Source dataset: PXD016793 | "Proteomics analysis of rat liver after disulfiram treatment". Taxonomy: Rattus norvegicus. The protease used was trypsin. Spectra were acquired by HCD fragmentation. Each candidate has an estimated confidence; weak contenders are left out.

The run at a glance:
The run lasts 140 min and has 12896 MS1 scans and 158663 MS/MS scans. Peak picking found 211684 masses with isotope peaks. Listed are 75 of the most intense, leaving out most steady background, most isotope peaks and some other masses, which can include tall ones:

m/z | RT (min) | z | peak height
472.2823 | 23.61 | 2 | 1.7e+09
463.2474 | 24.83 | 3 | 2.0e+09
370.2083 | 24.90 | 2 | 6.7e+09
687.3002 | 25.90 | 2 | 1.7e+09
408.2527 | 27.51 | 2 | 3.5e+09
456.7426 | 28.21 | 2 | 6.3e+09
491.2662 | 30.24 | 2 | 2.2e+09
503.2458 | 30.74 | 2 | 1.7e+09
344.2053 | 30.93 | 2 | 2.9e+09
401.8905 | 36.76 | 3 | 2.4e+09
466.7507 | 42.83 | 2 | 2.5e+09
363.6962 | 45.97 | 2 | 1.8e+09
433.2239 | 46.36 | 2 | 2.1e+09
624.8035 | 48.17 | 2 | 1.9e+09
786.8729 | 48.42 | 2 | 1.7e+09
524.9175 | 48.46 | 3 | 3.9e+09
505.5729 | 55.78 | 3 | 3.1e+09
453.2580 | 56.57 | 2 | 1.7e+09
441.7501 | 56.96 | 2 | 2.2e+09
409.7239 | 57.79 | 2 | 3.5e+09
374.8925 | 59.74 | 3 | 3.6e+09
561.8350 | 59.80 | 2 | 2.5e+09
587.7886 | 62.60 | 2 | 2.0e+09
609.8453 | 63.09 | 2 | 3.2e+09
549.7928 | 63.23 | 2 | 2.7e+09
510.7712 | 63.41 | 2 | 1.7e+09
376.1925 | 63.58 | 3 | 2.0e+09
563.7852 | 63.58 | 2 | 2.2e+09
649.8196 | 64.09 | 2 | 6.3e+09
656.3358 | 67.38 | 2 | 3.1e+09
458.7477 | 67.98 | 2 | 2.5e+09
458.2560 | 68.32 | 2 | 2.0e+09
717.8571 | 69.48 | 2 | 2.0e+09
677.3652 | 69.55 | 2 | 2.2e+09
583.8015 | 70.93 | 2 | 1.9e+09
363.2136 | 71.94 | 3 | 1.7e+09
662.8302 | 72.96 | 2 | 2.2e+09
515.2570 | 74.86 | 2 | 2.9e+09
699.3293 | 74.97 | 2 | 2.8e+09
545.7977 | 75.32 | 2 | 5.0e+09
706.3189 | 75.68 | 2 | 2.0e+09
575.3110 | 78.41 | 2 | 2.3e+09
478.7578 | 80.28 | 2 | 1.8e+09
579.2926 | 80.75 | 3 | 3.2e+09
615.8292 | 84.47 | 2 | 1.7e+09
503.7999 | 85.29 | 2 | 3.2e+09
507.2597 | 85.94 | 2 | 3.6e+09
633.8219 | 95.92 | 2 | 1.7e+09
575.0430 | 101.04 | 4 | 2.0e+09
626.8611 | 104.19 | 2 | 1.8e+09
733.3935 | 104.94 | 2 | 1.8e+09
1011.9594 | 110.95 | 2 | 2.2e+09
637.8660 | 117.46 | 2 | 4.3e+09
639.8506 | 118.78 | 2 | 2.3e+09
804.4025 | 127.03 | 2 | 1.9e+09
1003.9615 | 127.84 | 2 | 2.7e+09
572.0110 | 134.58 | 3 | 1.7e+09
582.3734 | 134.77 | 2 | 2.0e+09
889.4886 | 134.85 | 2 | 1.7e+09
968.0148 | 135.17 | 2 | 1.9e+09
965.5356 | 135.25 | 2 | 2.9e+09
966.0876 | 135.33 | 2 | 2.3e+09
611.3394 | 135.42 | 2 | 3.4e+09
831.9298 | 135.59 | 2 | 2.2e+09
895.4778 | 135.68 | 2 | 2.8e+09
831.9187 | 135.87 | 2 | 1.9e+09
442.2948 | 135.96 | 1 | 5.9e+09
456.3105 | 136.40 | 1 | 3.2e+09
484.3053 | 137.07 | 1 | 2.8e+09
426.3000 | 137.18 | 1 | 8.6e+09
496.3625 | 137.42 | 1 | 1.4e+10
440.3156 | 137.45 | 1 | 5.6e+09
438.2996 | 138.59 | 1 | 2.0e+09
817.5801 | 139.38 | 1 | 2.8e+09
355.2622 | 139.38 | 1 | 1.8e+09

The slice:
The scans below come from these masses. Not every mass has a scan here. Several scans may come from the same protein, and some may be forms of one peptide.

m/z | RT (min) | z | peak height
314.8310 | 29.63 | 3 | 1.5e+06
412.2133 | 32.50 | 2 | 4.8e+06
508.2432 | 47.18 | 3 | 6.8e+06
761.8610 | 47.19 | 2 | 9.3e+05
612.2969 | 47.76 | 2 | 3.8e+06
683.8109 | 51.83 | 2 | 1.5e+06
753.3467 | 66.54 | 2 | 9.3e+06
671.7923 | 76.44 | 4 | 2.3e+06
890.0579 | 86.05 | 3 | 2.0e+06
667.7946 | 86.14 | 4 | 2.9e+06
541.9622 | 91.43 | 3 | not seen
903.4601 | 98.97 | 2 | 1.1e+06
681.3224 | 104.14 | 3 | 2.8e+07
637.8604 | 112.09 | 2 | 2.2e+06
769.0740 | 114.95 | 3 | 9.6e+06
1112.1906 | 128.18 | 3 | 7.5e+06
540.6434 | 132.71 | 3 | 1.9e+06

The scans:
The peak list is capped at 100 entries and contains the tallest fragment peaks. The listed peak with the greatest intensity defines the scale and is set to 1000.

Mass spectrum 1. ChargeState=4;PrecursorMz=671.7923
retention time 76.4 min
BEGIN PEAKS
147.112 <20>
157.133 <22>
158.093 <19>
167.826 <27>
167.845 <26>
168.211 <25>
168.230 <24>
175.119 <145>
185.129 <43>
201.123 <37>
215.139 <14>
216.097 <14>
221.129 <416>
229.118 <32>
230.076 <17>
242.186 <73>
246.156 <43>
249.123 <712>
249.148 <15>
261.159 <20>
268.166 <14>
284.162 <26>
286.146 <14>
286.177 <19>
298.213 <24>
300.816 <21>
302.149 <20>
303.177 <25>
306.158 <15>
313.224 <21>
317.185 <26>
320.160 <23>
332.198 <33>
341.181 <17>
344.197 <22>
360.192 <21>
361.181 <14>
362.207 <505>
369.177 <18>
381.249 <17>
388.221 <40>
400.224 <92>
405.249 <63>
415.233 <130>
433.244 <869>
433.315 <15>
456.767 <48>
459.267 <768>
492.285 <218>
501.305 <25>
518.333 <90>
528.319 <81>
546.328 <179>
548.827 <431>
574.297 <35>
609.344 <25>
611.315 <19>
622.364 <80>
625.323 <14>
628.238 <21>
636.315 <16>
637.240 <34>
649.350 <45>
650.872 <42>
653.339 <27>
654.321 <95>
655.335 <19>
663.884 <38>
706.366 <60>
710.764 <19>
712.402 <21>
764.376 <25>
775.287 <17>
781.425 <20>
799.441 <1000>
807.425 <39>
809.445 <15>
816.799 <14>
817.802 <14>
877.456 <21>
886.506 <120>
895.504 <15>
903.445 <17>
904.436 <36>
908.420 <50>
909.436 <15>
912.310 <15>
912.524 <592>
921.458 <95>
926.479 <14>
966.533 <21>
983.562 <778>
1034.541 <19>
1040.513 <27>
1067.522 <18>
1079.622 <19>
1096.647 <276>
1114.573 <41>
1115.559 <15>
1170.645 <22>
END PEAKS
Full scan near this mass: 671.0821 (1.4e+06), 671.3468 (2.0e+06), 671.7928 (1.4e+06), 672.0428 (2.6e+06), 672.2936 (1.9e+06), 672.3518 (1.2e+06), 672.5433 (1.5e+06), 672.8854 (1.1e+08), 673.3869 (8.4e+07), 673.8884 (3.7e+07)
Fragment assignments: 175.119 [y1 +R], 306.158 [y2 +M], 649.350 [y5 +PFV], 706.366 [y6 +G], 807.425 [y7 +T], 921.458 [y8 +N], 1034.541 [y9 +I], 637.240 [b11^2], 710.764 [b12^2 +M(+15.99)], 775.287 [b13^2 +E], 158.093 [y1-17], 903.445 [y8-18], 904.436 [y8-17], 628.238 [b11-18^2], 816.799 [b14-18^2]
Best candidate: VQHC(+57.02)HYC(+57.02)SGSGM(+15.99)ETINTGPFVMR, probability 90%
Further peaks fit a co-eluting peptide: STLYLQM(+15.99)NSLR, 2+, precursor 671.35. Ions: 636.315 [y5], 764.376 [y6], 877.456 [y7], 1040.513 [y8]

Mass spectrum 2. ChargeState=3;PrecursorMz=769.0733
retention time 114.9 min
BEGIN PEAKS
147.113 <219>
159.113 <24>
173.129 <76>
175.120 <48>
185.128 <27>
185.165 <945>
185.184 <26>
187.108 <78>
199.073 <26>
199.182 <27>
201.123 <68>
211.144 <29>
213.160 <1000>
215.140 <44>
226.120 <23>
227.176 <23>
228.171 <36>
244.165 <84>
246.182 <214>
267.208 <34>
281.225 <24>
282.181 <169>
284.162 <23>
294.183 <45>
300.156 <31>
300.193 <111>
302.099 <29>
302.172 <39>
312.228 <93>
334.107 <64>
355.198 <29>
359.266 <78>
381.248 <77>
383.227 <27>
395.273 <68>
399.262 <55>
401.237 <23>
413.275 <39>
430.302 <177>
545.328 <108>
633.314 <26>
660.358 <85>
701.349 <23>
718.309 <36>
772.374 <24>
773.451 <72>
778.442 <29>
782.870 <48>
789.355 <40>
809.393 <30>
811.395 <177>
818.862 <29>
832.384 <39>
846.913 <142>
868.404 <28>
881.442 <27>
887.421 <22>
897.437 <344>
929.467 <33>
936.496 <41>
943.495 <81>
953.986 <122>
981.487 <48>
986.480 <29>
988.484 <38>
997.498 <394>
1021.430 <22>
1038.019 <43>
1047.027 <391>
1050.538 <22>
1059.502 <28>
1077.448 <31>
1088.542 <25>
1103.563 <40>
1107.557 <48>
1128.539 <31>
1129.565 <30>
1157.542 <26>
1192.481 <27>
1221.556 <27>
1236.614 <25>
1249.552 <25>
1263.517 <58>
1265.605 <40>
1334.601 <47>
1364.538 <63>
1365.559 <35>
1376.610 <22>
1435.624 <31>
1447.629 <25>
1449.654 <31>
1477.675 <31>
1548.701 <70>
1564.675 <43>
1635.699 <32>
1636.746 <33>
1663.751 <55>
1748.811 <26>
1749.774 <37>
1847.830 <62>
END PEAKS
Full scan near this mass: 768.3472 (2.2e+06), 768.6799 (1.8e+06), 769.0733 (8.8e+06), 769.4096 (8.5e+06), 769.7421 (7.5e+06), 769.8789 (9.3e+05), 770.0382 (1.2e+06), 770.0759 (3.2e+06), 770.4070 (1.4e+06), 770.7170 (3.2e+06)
Fragment assignments: 147.113 [y1 +K], 246.182 [y2 +V], 359.266 [y3 +L], 430.302 [y4 +A], 545.328 [y5 +D], 660.358 [y6 +D], 773.451 [y7 +L], 936.496 [y8 +Y], 1050.538 [y9 +N], 1107.557 [y10 +G], 1236.614 [y11 +E], 811.395 [y15^2], 846.913 [y16^2 +A], 897.437 [y17^2 +T], 953.986 [y18^2 +L], 997.498 [y19^2 +S], 1047.027 [y20^2 +V], 1103.563 [y21^2 +L], 213.160 [b2 +VL], 312.228 [b3 +V], 399.262 [b4 +S], 228.171 [y2-18], 413.275 [y4-17], 1334.601 [y12-17], 988.484 [y19-18^2], 1038.019 [y20-18^2], 381.248 [b4-18], 929.467 [b18-18^2], 185.165 [a2], 159.113 [VS-28 internal], 173.129 [SL-28 internal], 185.128 [AL internal], 187.108 [VS internal], 201.123 [SL internal], 215.140 [LT internal], 282.181 [LVS-18 internal], 284.162 [SLT-18 internal], 300.156 [DAL internal], 300.193 [LVS internal], 302.099 [DEG internal], 302.172 [SLT internal], 401.237 [VSLT internal]
Best candidate: VLVSLTAGGRDEGNYLDDALVK, probability 99%

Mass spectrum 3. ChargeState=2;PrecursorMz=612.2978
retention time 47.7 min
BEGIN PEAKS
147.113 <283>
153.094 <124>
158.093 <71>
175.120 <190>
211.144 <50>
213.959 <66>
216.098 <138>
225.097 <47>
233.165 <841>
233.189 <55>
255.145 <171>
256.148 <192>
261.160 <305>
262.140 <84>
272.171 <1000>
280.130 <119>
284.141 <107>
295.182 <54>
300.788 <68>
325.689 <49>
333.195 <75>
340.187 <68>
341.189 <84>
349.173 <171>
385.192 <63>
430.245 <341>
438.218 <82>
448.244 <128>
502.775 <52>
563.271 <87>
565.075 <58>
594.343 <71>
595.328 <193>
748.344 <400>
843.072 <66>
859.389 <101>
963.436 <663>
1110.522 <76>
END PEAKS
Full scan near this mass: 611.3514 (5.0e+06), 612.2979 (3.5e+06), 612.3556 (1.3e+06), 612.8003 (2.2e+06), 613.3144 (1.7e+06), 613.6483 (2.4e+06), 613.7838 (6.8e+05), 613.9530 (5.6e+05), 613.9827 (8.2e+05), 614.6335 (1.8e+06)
Fragment assignments: 147.113 [y1 +K], 262.140 [y2 +D], 349.173 [y3 +S], 448.244 [y4 +V], 563.271 [y5 +D], 748.344 [y7 +GQ], 963.436 [y9 +SQ], 1110.522 [y10 +F], 261.160 [b2 +LF], 859.389 [y8-17], 233.165 [a2], 216.098 [SQ internal]
Best candidate: LFSQGQDVSDK, probability 99%

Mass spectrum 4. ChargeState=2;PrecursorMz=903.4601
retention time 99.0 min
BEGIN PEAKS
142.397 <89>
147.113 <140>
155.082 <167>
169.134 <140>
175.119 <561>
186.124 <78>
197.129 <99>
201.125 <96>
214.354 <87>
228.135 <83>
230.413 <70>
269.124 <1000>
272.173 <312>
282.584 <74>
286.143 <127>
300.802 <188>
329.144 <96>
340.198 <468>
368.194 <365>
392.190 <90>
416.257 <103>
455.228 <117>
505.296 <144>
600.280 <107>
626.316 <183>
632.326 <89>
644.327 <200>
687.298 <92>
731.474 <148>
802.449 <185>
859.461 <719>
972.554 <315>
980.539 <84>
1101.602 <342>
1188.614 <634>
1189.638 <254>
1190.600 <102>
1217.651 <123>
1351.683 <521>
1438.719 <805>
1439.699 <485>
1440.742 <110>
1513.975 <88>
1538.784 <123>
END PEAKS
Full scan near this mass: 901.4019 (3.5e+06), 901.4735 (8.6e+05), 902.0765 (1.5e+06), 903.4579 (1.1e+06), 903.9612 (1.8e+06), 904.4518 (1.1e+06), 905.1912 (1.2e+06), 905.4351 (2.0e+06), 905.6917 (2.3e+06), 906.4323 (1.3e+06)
Fragment assignments: 175.119 [y1 +R], 416.257 [y3 +QI], 632.326 [y5 +SE], 802.449 [y7 +GL], 859.461 [y8 +G], 972.554 [y9 +I], 1101.602 [y10 +E], 1188.614 [y11 +S], 1351.683 [y12 +Y], 1438.719 [y13 +S], 155.082 [b2 +PG], 269.124 [b3 +N], 368.194 [b4 +V], 455.228 [b5 +S], 600.280 [b6-18], 687.298 [b7-18], 340.198 [a4], 201.125 [LS internal], 228.135 [IGG internal]
Best candidate: PGNVSYSEIGGLSEQIR, probability 99%

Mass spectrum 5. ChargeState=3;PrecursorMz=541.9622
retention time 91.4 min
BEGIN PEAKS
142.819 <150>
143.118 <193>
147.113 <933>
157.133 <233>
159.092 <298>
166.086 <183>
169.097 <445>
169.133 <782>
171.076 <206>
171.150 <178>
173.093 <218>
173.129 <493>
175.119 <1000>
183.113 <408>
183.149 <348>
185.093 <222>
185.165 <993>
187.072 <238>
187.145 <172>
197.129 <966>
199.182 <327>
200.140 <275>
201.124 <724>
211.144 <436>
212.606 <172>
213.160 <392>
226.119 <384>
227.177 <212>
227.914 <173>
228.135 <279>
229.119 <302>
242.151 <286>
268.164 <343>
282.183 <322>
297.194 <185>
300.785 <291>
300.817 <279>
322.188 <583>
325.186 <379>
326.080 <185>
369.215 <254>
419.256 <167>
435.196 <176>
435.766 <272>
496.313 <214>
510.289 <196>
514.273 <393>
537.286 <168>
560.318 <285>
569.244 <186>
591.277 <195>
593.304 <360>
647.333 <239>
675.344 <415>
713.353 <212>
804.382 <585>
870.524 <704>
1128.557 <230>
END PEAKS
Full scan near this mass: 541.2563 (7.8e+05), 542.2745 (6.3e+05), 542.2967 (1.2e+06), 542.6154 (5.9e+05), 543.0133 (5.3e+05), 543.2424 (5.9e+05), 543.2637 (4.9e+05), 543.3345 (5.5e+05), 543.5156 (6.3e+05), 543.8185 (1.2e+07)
Fragment assignments: 175.119 [y1 +R], 560.318 [y5], 675.344 [y6 +D], 804.382 [y7 +E], 1128.557 [y11], 201.124 [b2 +VT], 496.313 [b5 +VPV], 183.113 [b2-18], 282.183 [b3-18], 173.129 [a2], 226.119 [PAG internal], 228.135 [AGV internal], 268.164 [VPA internal], 325.186 [VPAG internal]
Best candidate: VTVPVPAGVEDGQTVR, probability 90%

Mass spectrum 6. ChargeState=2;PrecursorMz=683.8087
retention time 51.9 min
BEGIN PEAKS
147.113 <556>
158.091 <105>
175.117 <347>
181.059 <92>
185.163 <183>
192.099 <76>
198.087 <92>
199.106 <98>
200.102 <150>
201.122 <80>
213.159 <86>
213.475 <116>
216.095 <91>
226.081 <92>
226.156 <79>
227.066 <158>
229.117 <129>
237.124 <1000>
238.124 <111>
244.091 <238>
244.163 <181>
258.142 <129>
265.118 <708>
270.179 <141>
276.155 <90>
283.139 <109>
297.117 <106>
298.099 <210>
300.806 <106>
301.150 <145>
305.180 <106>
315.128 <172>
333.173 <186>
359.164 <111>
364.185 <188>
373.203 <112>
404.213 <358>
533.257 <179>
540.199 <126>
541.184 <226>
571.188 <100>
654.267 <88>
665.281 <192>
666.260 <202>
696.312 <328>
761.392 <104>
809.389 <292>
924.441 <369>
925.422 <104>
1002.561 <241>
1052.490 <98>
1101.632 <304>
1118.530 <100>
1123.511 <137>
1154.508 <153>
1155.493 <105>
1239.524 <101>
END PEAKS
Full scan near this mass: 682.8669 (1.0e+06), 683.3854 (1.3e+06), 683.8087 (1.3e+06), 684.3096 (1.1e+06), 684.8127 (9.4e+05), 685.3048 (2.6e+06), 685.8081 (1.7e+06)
Fragment assignments: 147.113 [y1 +K], 276.155 [y2 +E], 333.173 [y3 +G], 404.213 [y4 +A], 533.257 [y5 +E], 696.312 [y6 +Y], 809.389 [y7 +L], 924.441 [y8 +D], 1052.490 [y9 +Q], 1123.511 [y10 +A], 244.091 [b2 +QD], 315.128 [b3 +A], 258.142 [y2-18], 226.081 [b2-18], 227.066 [b2-17], 297.117 [b3-18], 298.099 [b3-17], 540.199 [b5-18], 541.184 [b5-17], 654.267 [b6-17], 216.095 [a2]
Best candidate: QDAQDLYEAGEK, probability 99%

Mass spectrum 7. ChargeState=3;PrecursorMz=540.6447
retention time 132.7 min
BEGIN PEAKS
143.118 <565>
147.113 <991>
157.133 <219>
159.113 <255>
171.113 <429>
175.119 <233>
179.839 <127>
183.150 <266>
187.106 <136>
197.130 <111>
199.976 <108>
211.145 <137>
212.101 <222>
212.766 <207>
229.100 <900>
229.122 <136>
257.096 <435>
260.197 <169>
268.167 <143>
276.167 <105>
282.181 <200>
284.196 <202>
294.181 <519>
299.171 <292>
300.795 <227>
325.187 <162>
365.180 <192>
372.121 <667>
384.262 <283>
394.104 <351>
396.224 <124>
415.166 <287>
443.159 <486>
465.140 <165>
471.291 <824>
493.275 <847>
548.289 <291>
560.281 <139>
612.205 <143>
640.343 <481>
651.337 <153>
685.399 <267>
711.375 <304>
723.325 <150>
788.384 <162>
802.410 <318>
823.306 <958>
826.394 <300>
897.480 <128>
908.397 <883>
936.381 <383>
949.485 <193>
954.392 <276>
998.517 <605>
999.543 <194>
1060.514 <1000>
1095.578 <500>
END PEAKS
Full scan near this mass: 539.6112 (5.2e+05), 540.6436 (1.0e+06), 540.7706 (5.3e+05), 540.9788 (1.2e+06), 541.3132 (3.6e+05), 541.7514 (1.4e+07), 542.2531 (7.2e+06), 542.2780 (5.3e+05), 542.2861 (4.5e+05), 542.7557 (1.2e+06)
Fragment assignments: 147.113 [y1 +K], 294.181 [y2 +F], 651.337 [y5 +DIE], 788.384 [y6 +H], 998.517 [y8 +PL], 1095.578 [y9 +P], 548.289 [y9^2], 299.171 [b4]
Best candidate: AGLGILPPLHDIEFK, probability 99%

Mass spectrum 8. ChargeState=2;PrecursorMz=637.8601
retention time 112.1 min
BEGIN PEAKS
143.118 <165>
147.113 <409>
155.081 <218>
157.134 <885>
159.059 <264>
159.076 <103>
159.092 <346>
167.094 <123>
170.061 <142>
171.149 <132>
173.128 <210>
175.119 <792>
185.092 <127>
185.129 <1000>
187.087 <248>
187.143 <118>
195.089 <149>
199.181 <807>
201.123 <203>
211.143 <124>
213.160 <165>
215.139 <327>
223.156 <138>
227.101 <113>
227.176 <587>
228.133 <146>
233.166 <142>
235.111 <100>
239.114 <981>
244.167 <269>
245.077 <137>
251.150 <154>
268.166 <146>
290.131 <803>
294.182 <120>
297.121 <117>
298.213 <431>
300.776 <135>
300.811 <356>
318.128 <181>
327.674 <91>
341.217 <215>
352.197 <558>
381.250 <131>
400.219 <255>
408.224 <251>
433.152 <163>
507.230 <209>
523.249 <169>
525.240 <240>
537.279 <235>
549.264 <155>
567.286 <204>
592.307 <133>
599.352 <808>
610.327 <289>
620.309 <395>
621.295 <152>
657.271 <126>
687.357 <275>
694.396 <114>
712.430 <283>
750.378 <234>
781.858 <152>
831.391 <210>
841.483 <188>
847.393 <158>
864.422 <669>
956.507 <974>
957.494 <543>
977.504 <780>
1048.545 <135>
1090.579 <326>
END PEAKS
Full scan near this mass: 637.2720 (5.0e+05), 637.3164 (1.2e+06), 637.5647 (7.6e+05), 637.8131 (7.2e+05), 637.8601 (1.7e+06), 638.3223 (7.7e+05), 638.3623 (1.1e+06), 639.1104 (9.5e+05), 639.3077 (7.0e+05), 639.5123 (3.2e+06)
Fragment assignments: 147.113 [y1 +K], 294.182 [y2 +F], 408.224 [y3 +N], 523.249 [y4 +D], 750.378 [y6 +NL], 864.422 [y7 +N], 977.504 [y8 +L], 185.129 [b2 +AL], 298.213 [b3 +I], 847.393 [y7-17], 157.134 [a2], 341.217 [ILN internal]
Best candidate: ALILNNLDNFK, probability 99%
Further peaks fit a co-eluting peptide: MWDELPEVVR, 2+, precursor 637.32. Ions: 175.119 [y1], 318.128 [b2], 433.152 [b3], 599.352 [y5], 841.483 [y7], 956.507 [y8]

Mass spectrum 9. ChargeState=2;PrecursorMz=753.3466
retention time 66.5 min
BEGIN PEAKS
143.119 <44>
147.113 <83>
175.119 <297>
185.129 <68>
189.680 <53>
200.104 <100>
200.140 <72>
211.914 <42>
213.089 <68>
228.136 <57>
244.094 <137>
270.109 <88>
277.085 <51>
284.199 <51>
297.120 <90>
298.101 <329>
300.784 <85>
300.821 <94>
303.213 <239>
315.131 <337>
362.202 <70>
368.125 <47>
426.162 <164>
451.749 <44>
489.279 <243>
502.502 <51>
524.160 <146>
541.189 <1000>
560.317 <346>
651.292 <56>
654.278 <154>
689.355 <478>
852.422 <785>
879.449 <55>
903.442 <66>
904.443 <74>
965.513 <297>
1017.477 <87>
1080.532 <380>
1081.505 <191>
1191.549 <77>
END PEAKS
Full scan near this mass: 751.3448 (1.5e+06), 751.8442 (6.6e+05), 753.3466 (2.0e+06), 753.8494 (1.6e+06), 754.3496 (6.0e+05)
Fragment assignments: 175.119 [y1 +R], 303.213 [y2 +K], 489.279 [y4 +GE], 560.317 [y5 +A], 689.355 [y6 +E], 852.422 [y7 +Y], 965.513 [y8 +L], 1080.532 [y9 +D], 298.101 [b3 +(-17.03)-QDA], 426.162 [b4 +Q], 541.189 [b5 +D], 654.278 [b6 +L], 1191.549 [y10-17], 524.160 [b5-17], 270.109 [a3], 200.104 [AQ internal], 244.094 [QD internal], 315.131 [DAQ internal]
Best candidate: (-17.03)-QDAQDLYEAGEKR, probability 99%

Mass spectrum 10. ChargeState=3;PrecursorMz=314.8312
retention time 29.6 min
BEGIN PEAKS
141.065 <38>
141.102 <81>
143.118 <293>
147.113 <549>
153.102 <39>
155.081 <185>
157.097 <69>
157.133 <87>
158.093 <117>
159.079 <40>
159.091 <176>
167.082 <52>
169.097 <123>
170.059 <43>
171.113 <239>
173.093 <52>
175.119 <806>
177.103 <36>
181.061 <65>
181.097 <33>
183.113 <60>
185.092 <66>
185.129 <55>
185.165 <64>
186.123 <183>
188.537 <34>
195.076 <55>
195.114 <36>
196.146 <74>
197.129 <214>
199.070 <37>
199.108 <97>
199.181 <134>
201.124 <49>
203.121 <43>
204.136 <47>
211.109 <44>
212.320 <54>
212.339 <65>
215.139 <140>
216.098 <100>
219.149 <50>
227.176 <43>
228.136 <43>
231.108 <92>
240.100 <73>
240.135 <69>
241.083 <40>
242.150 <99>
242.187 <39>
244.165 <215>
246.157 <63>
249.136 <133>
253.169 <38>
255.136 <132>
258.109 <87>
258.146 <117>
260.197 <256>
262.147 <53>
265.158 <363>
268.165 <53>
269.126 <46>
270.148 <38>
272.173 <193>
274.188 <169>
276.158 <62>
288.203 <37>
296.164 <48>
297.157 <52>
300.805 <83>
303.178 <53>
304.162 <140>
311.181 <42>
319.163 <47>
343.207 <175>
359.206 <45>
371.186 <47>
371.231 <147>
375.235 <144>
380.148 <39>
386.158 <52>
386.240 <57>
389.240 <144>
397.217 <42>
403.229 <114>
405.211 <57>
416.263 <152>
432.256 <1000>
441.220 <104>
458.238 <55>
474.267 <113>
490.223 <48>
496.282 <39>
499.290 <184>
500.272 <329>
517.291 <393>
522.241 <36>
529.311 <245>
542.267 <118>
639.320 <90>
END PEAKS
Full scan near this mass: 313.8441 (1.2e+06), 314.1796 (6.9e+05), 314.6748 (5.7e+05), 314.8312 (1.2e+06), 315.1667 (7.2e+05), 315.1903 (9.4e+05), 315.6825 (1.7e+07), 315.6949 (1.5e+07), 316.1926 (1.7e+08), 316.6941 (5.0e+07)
Fragment assignments: 175.119 [y1 +R], 441.220 [y3 +HE], 542.267 [y4 +T], 304.162 [b3 +VFG], 639.320 [b6 +PTH], 158.093 [y1-17], 219.149 [a2]
Best candidate: VFGPTHER, probability 90%

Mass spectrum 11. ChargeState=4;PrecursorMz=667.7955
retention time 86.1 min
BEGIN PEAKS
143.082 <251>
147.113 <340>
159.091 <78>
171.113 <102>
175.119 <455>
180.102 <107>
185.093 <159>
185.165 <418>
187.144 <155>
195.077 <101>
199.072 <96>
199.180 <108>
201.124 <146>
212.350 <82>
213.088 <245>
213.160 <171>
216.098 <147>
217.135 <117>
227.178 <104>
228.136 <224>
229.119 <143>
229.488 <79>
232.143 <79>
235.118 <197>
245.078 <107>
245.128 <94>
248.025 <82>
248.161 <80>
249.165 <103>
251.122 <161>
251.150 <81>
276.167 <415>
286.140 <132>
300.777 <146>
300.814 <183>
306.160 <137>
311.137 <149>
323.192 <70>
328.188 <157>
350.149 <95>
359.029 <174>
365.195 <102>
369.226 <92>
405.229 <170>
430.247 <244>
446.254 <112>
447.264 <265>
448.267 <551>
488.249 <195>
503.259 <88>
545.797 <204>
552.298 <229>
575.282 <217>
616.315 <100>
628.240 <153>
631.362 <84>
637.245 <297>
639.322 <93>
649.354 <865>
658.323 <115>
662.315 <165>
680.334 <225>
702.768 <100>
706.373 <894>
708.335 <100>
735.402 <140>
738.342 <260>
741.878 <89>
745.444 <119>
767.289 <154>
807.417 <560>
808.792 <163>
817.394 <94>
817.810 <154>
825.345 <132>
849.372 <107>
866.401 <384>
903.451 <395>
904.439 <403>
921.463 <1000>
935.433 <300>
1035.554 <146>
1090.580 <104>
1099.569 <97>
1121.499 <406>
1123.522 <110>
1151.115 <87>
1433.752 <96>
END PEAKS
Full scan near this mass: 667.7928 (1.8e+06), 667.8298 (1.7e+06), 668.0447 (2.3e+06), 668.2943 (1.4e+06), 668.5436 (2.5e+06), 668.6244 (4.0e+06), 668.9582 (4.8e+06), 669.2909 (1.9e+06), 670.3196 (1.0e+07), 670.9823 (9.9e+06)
Relative to scan 1, the neutral mass is about 15.99 Da lighter. Shared peaks include that scan's b11^2, y1, y2, y5, y6, y7 and y8. Moved by the same mass, divided by the ion's charge: that scan's b12^2 to 702.768, b13^2 to 767.289.
Fragment assignments: 175.119 [y1 +R], 306.160 [y2 +M], 405.229 [y3 +V], 552.298 [y4 +F], 649.354 [y5 +P], 706.373 [y6 +G], 807.417 [y7 +T], 921.463 [y8 +N], 228.136 [b2 +VQ], 365.195 [b3 +H], 825.345 [b6 +C(+57.02)HY], 637.245 [b11^2], 702.768 [b12^2 +M], 767.289 [b13^2 +E], 817.810 [b14^2 +T], 903.451 [y8-18], 904.439 [y8-17], 628.240 [b11-18^2]
Best candidate: VQHC(+57.02)HYC(+57.02)SGSGMETINTGPFVMR, probability 99%

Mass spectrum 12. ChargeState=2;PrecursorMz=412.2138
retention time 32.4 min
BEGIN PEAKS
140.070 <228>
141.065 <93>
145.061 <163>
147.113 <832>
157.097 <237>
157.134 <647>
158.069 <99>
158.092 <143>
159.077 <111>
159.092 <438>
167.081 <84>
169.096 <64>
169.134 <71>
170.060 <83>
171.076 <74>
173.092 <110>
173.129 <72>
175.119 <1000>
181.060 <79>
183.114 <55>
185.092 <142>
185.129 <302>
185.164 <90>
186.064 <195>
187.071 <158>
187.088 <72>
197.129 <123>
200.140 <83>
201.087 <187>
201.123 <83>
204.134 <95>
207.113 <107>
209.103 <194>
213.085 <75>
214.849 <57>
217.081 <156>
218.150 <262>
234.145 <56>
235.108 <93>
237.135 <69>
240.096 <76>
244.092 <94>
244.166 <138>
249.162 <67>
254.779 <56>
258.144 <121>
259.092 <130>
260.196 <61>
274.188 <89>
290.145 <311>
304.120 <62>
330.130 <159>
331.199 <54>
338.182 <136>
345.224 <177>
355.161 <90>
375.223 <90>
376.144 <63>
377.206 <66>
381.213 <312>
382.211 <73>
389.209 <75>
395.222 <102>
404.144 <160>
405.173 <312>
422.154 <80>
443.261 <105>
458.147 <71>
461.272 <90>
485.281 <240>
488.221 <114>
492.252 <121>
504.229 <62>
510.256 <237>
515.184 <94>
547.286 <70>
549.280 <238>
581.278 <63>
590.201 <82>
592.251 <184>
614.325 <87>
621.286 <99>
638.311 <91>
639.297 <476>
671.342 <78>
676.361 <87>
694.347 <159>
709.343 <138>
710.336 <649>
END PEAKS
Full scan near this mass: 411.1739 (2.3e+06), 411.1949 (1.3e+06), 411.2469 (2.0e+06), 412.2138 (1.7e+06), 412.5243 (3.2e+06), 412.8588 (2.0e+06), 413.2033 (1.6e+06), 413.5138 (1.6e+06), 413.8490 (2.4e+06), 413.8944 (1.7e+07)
Fragment assignments: 147.113 [y1 +K], 218.150 [y2 +A], 381.213 [y3 +Y], 510.256 [y4 +E], 639.297 [y5 +E], 185.129 [b2 +AI], 200.140 [y2-18], 201.123 [y2-17], 621.286 [y5-18], 157.134 [a2], 404.144 [EEY-18 internal], 422.154 [EEY internal]
Best candidate: AIEEYAK, probability 95%

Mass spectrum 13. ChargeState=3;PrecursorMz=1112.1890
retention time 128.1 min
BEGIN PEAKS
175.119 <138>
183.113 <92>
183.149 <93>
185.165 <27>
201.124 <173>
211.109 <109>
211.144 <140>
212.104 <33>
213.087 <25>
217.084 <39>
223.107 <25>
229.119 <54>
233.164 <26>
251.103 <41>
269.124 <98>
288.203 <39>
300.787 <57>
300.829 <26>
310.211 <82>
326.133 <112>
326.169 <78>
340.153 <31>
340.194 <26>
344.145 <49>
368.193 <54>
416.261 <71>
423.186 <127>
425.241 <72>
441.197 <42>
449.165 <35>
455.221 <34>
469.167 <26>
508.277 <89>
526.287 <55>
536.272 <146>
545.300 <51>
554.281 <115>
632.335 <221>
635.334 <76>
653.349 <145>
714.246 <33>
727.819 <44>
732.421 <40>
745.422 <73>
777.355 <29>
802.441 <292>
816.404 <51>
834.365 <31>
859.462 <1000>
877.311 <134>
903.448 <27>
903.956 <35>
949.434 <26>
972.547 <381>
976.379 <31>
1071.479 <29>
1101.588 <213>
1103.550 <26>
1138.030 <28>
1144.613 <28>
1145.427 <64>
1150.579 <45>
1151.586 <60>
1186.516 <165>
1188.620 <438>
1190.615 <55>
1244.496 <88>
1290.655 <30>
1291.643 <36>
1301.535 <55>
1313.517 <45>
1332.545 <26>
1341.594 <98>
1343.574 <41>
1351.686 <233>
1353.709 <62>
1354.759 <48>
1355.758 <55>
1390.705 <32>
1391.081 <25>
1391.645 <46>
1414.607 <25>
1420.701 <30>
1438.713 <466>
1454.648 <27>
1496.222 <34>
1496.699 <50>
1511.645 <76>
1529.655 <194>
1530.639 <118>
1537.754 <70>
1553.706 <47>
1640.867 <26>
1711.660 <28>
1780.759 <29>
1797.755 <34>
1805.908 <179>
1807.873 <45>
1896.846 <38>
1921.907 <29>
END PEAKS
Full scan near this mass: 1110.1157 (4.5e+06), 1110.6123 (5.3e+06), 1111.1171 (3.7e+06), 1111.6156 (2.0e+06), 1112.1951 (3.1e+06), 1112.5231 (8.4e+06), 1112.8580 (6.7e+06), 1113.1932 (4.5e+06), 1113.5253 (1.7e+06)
Against scan 4, this peptide measures about 1528.64 Da heavier. Recurring here: that scan's y5, y7, y8, y9, y10, y11, y12 and y13. Moved by the same mass: scan 4's b3 to 1797.755 (b16 here), b4 to 1896.846 (b17 here).
Fragment assignments: 175.119 [y1 +R], 288.203 [y2 +I], 416.261 [y3 +Q], 545.300 [y4 +E], 632.335 [y5 +S], 745.422 [y6 +L], 802.441 [y7 +G], 859.462 [y8 +G], 972.547 [y9 +I], 1101.588 [y10 +E], 1188.620 [y11 +S], 1351.686 [y12 +Y], 1438.713 [y13 +S], 1805.908 [y17], 903.448 [y17^2], 1341.594 [y24^2], 1496.222 [y27^2 +PLV], 1553.706 [y28^2 +D], 229.119 [b2 +EV], 344.145 [b3 +D], 441.197 [b4 +P], 554.281 [b5 +L], 653.349 [b6 +V], 816.404 [b7 +Y], 1529.655 [b13], 1797.755 [b16 +PGN], 1896.846 [b17 +V], 1420.701 [y13-18], 211.109 [b2-18], 326.133 [b3-18], 423.186 [b4-18], 536.272 [b5-18], 635.334 [b6-18], 1511.645 [b13-18], 1780.759 [b16-17], 201.124 [a2], 526.287 [a5], 183.149 [PL-28 internal], 211.144 [PL internal], 213.087 [DP internal], 217.084 [SE internal], 223.107 [SY-28 internal], 251.103 [SY internal], 269.124 [PGN internal], 310.211 [PLV internal], 326.169 [DPL internal], 368.193 [PGNV internal], 425.241 [VDPL internal], 455.221 [PGNVS internal], 469.167 [SHED internal], 903.956 [y17^2 iso1]
Best candidate: EVDPLVYNMSHEDPGNVSYSEIGGLSEQIR, probability 99%

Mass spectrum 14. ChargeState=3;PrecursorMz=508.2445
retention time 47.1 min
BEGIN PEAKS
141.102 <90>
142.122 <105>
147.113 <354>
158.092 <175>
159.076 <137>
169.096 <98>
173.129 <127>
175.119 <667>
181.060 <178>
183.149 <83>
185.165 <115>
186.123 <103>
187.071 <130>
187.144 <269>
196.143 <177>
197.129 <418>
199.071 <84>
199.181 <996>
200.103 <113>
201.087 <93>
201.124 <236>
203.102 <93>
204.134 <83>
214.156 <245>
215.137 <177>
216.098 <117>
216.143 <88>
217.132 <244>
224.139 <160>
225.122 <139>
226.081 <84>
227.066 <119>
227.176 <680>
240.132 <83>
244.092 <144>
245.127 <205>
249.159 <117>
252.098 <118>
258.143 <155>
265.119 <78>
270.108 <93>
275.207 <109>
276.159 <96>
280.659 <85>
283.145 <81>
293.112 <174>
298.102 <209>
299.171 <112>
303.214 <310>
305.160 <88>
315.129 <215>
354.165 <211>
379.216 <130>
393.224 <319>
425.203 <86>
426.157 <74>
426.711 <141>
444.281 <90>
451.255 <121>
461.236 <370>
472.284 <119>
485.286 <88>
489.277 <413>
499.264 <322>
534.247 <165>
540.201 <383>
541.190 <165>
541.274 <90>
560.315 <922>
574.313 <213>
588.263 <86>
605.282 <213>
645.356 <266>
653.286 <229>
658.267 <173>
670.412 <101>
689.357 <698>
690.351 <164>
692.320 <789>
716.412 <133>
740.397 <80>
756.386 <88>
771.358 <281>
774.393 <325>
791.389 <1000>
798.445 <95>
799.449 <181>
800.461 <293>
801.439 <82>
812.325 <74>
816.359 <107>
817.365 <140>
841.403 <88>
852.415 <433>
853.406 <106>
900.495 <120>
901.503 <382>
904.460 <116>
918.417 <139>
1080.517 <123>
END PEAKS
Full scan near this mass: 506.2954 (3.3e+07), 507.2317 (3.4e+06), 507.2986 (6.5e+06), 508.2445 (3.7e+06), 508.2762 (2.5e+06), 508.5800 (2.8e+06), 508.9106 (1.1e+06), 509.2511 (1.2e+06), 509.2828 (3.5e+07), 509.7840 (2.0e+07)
Against scan 9, the neutral mass is about 17.03 Da heavier. The peaks in common include scan 9's y1, y2, y4, y5, y6, y7 and y9. Shifted by that mass: that scan's b3 to 315.129.
Fragment assignments: 175.119 [y1 +R], 303.214 [y2 +K], 489.277 [y4 +GE], 560.315 [y5 +A], 280.659 [y5^2], 689.357 [y6 +E], 852.415 [y7 +Y], 426.711 [y7^2], 1080.517 [y9 +DL], 244.092 [b2 +QD], 315.129 [b3 +A], 158.092 [y1-17], 226.081 [b2-18], 227.066 [b2-17], 298.102 [b3-17], 426.157 [b4-17], 540.201 [b5-18], 541.190 [b5-17], 653.286 [b6-18], 816.359 [b7-18], 216.098 [a2]
Best candidate: QDAQDLYEAGEKR, probability 99%
Further peaks fit a co-eluting peptide: QLEALGQEK, 2+, precursor 508.27. Ions: 147.113 [y1], 461.236 [y4], 574.313 [y5], 645.356 [y6], 774.393 [y7]

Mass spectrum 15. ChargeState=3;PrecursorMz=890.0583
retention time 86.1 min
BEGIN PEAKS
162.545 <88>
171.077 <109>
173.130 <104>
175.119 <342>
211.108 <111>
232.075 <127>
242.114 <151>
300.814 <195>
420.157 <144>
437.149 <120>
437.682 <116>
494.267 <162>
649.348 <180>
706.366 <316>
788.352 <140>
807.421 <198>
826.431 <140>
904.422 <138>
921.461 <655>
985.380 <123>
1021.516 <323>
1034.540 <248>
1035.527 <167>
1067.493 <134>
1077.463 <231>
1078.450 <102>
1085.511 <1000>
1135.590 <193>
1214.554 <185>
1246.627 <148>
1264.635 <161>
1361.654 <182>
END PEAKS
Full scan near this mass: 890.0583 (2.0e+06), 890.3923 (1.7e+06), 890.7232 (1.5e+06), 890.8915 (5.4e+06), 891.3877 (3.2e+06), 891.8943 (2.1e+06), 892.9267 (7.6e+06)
Same neutral mass as scan 11, at another charge and at about the same time. Recurring here: that scan's y1, y5, y6, y7 and y8.
Fragment assignments: 175.119 [y1 +R], 649.348 [y5], 706.366 [y6 +G], 807.421 [y7 +T], 921.461 [y8 +N], 1034.540 [y9 +I], 1135.590 [y10 +T], 1264.635 [y11 +E], 985.380 [b7], 1246.627 [y11-18], 211.108 [b2-17]
Best candidate: VQHC(+57.02)HYC(+57.02)SGSGMETINTGPFVMR, probability 90%

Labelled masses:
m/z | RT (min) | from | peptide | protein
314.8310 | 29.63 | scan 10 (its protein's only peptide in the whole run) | VFGPTHER | Dpagt1 (rests on one peptide)
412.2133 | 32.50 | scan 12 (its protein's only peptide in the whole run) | AIEEYAK | Fgd6 (rests on one peptide)
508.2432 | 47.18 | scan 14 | QDAQDLYEAGEKR | Anxa4
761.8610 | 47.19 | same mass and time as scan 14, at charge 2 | QDAQDLYEAGEKR | Anxa4
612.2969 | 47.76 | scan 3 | LFSQGQDVSDK | Afdn
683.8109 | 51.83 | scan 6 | QDAQDLYEAGEK | Anxa4
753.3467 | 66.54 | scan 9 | (-17.03)-QDAQDLYEAGEKR | Anxa4
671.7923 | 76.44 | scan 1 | VQHC(+57.02)HYC(+57.02)SGSGM(+15.99)ETINTGPFVMR | Dnaja3
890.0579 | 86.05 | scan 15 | VQHC(+57.02)HYC(+57.02)SGSGMETINTGPFVMR | Dnaja3
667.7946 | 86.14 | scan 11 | VQHC(+57.02)HYC(+57.02)SGSGMETINTGPFVMR | Dnaja3
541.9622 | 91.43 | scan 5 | VTVPVPAGVEDGQTVR | Dnaja3
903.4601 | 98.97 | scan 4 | PGNVSYSEIGGLSEQIR | Psmc6
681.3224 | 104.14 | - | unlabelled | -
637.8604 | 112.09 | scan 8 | ALILNNLDNFK | Cyp7a1
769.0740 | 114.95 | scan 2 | VLVSLTAGGRDEGNYLDDALVK | a variant or close relative of Anxa4
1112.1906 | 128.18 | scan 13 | EVDPLVYNMSHEDPGNVSYSEIGGLSEQIR | Psmc6
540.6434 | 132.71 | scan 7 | AGLGILPPLHDIEFK | Cyp7a1

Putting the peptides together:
- Scans 1, 5, 11 and 15: 2 peptides of DnaJ homolog subfamily A member 3, mitochondrial (Dnaja3, A6K4R9). These scans cover residues 250-272 and 304-319 of its 480 residues.
- Scans 2, 6, 9 and 14: 3 peptides of Annexin A4 (Anxa4, P55260) or of its close relatives.
- Scans 4 and 13: 2 peptides of 26S proteasome regulatory subunit 10B (Psmc6, A6KDZ6). These scans cover residues 128-157 of its 403 residues.
- Scans 7 and 8: 2 peptides of Cytochrome P450 7A1 (Cyp7a1, P18125). These scans cover residues 200-210 and 484-498 of its 503 residues.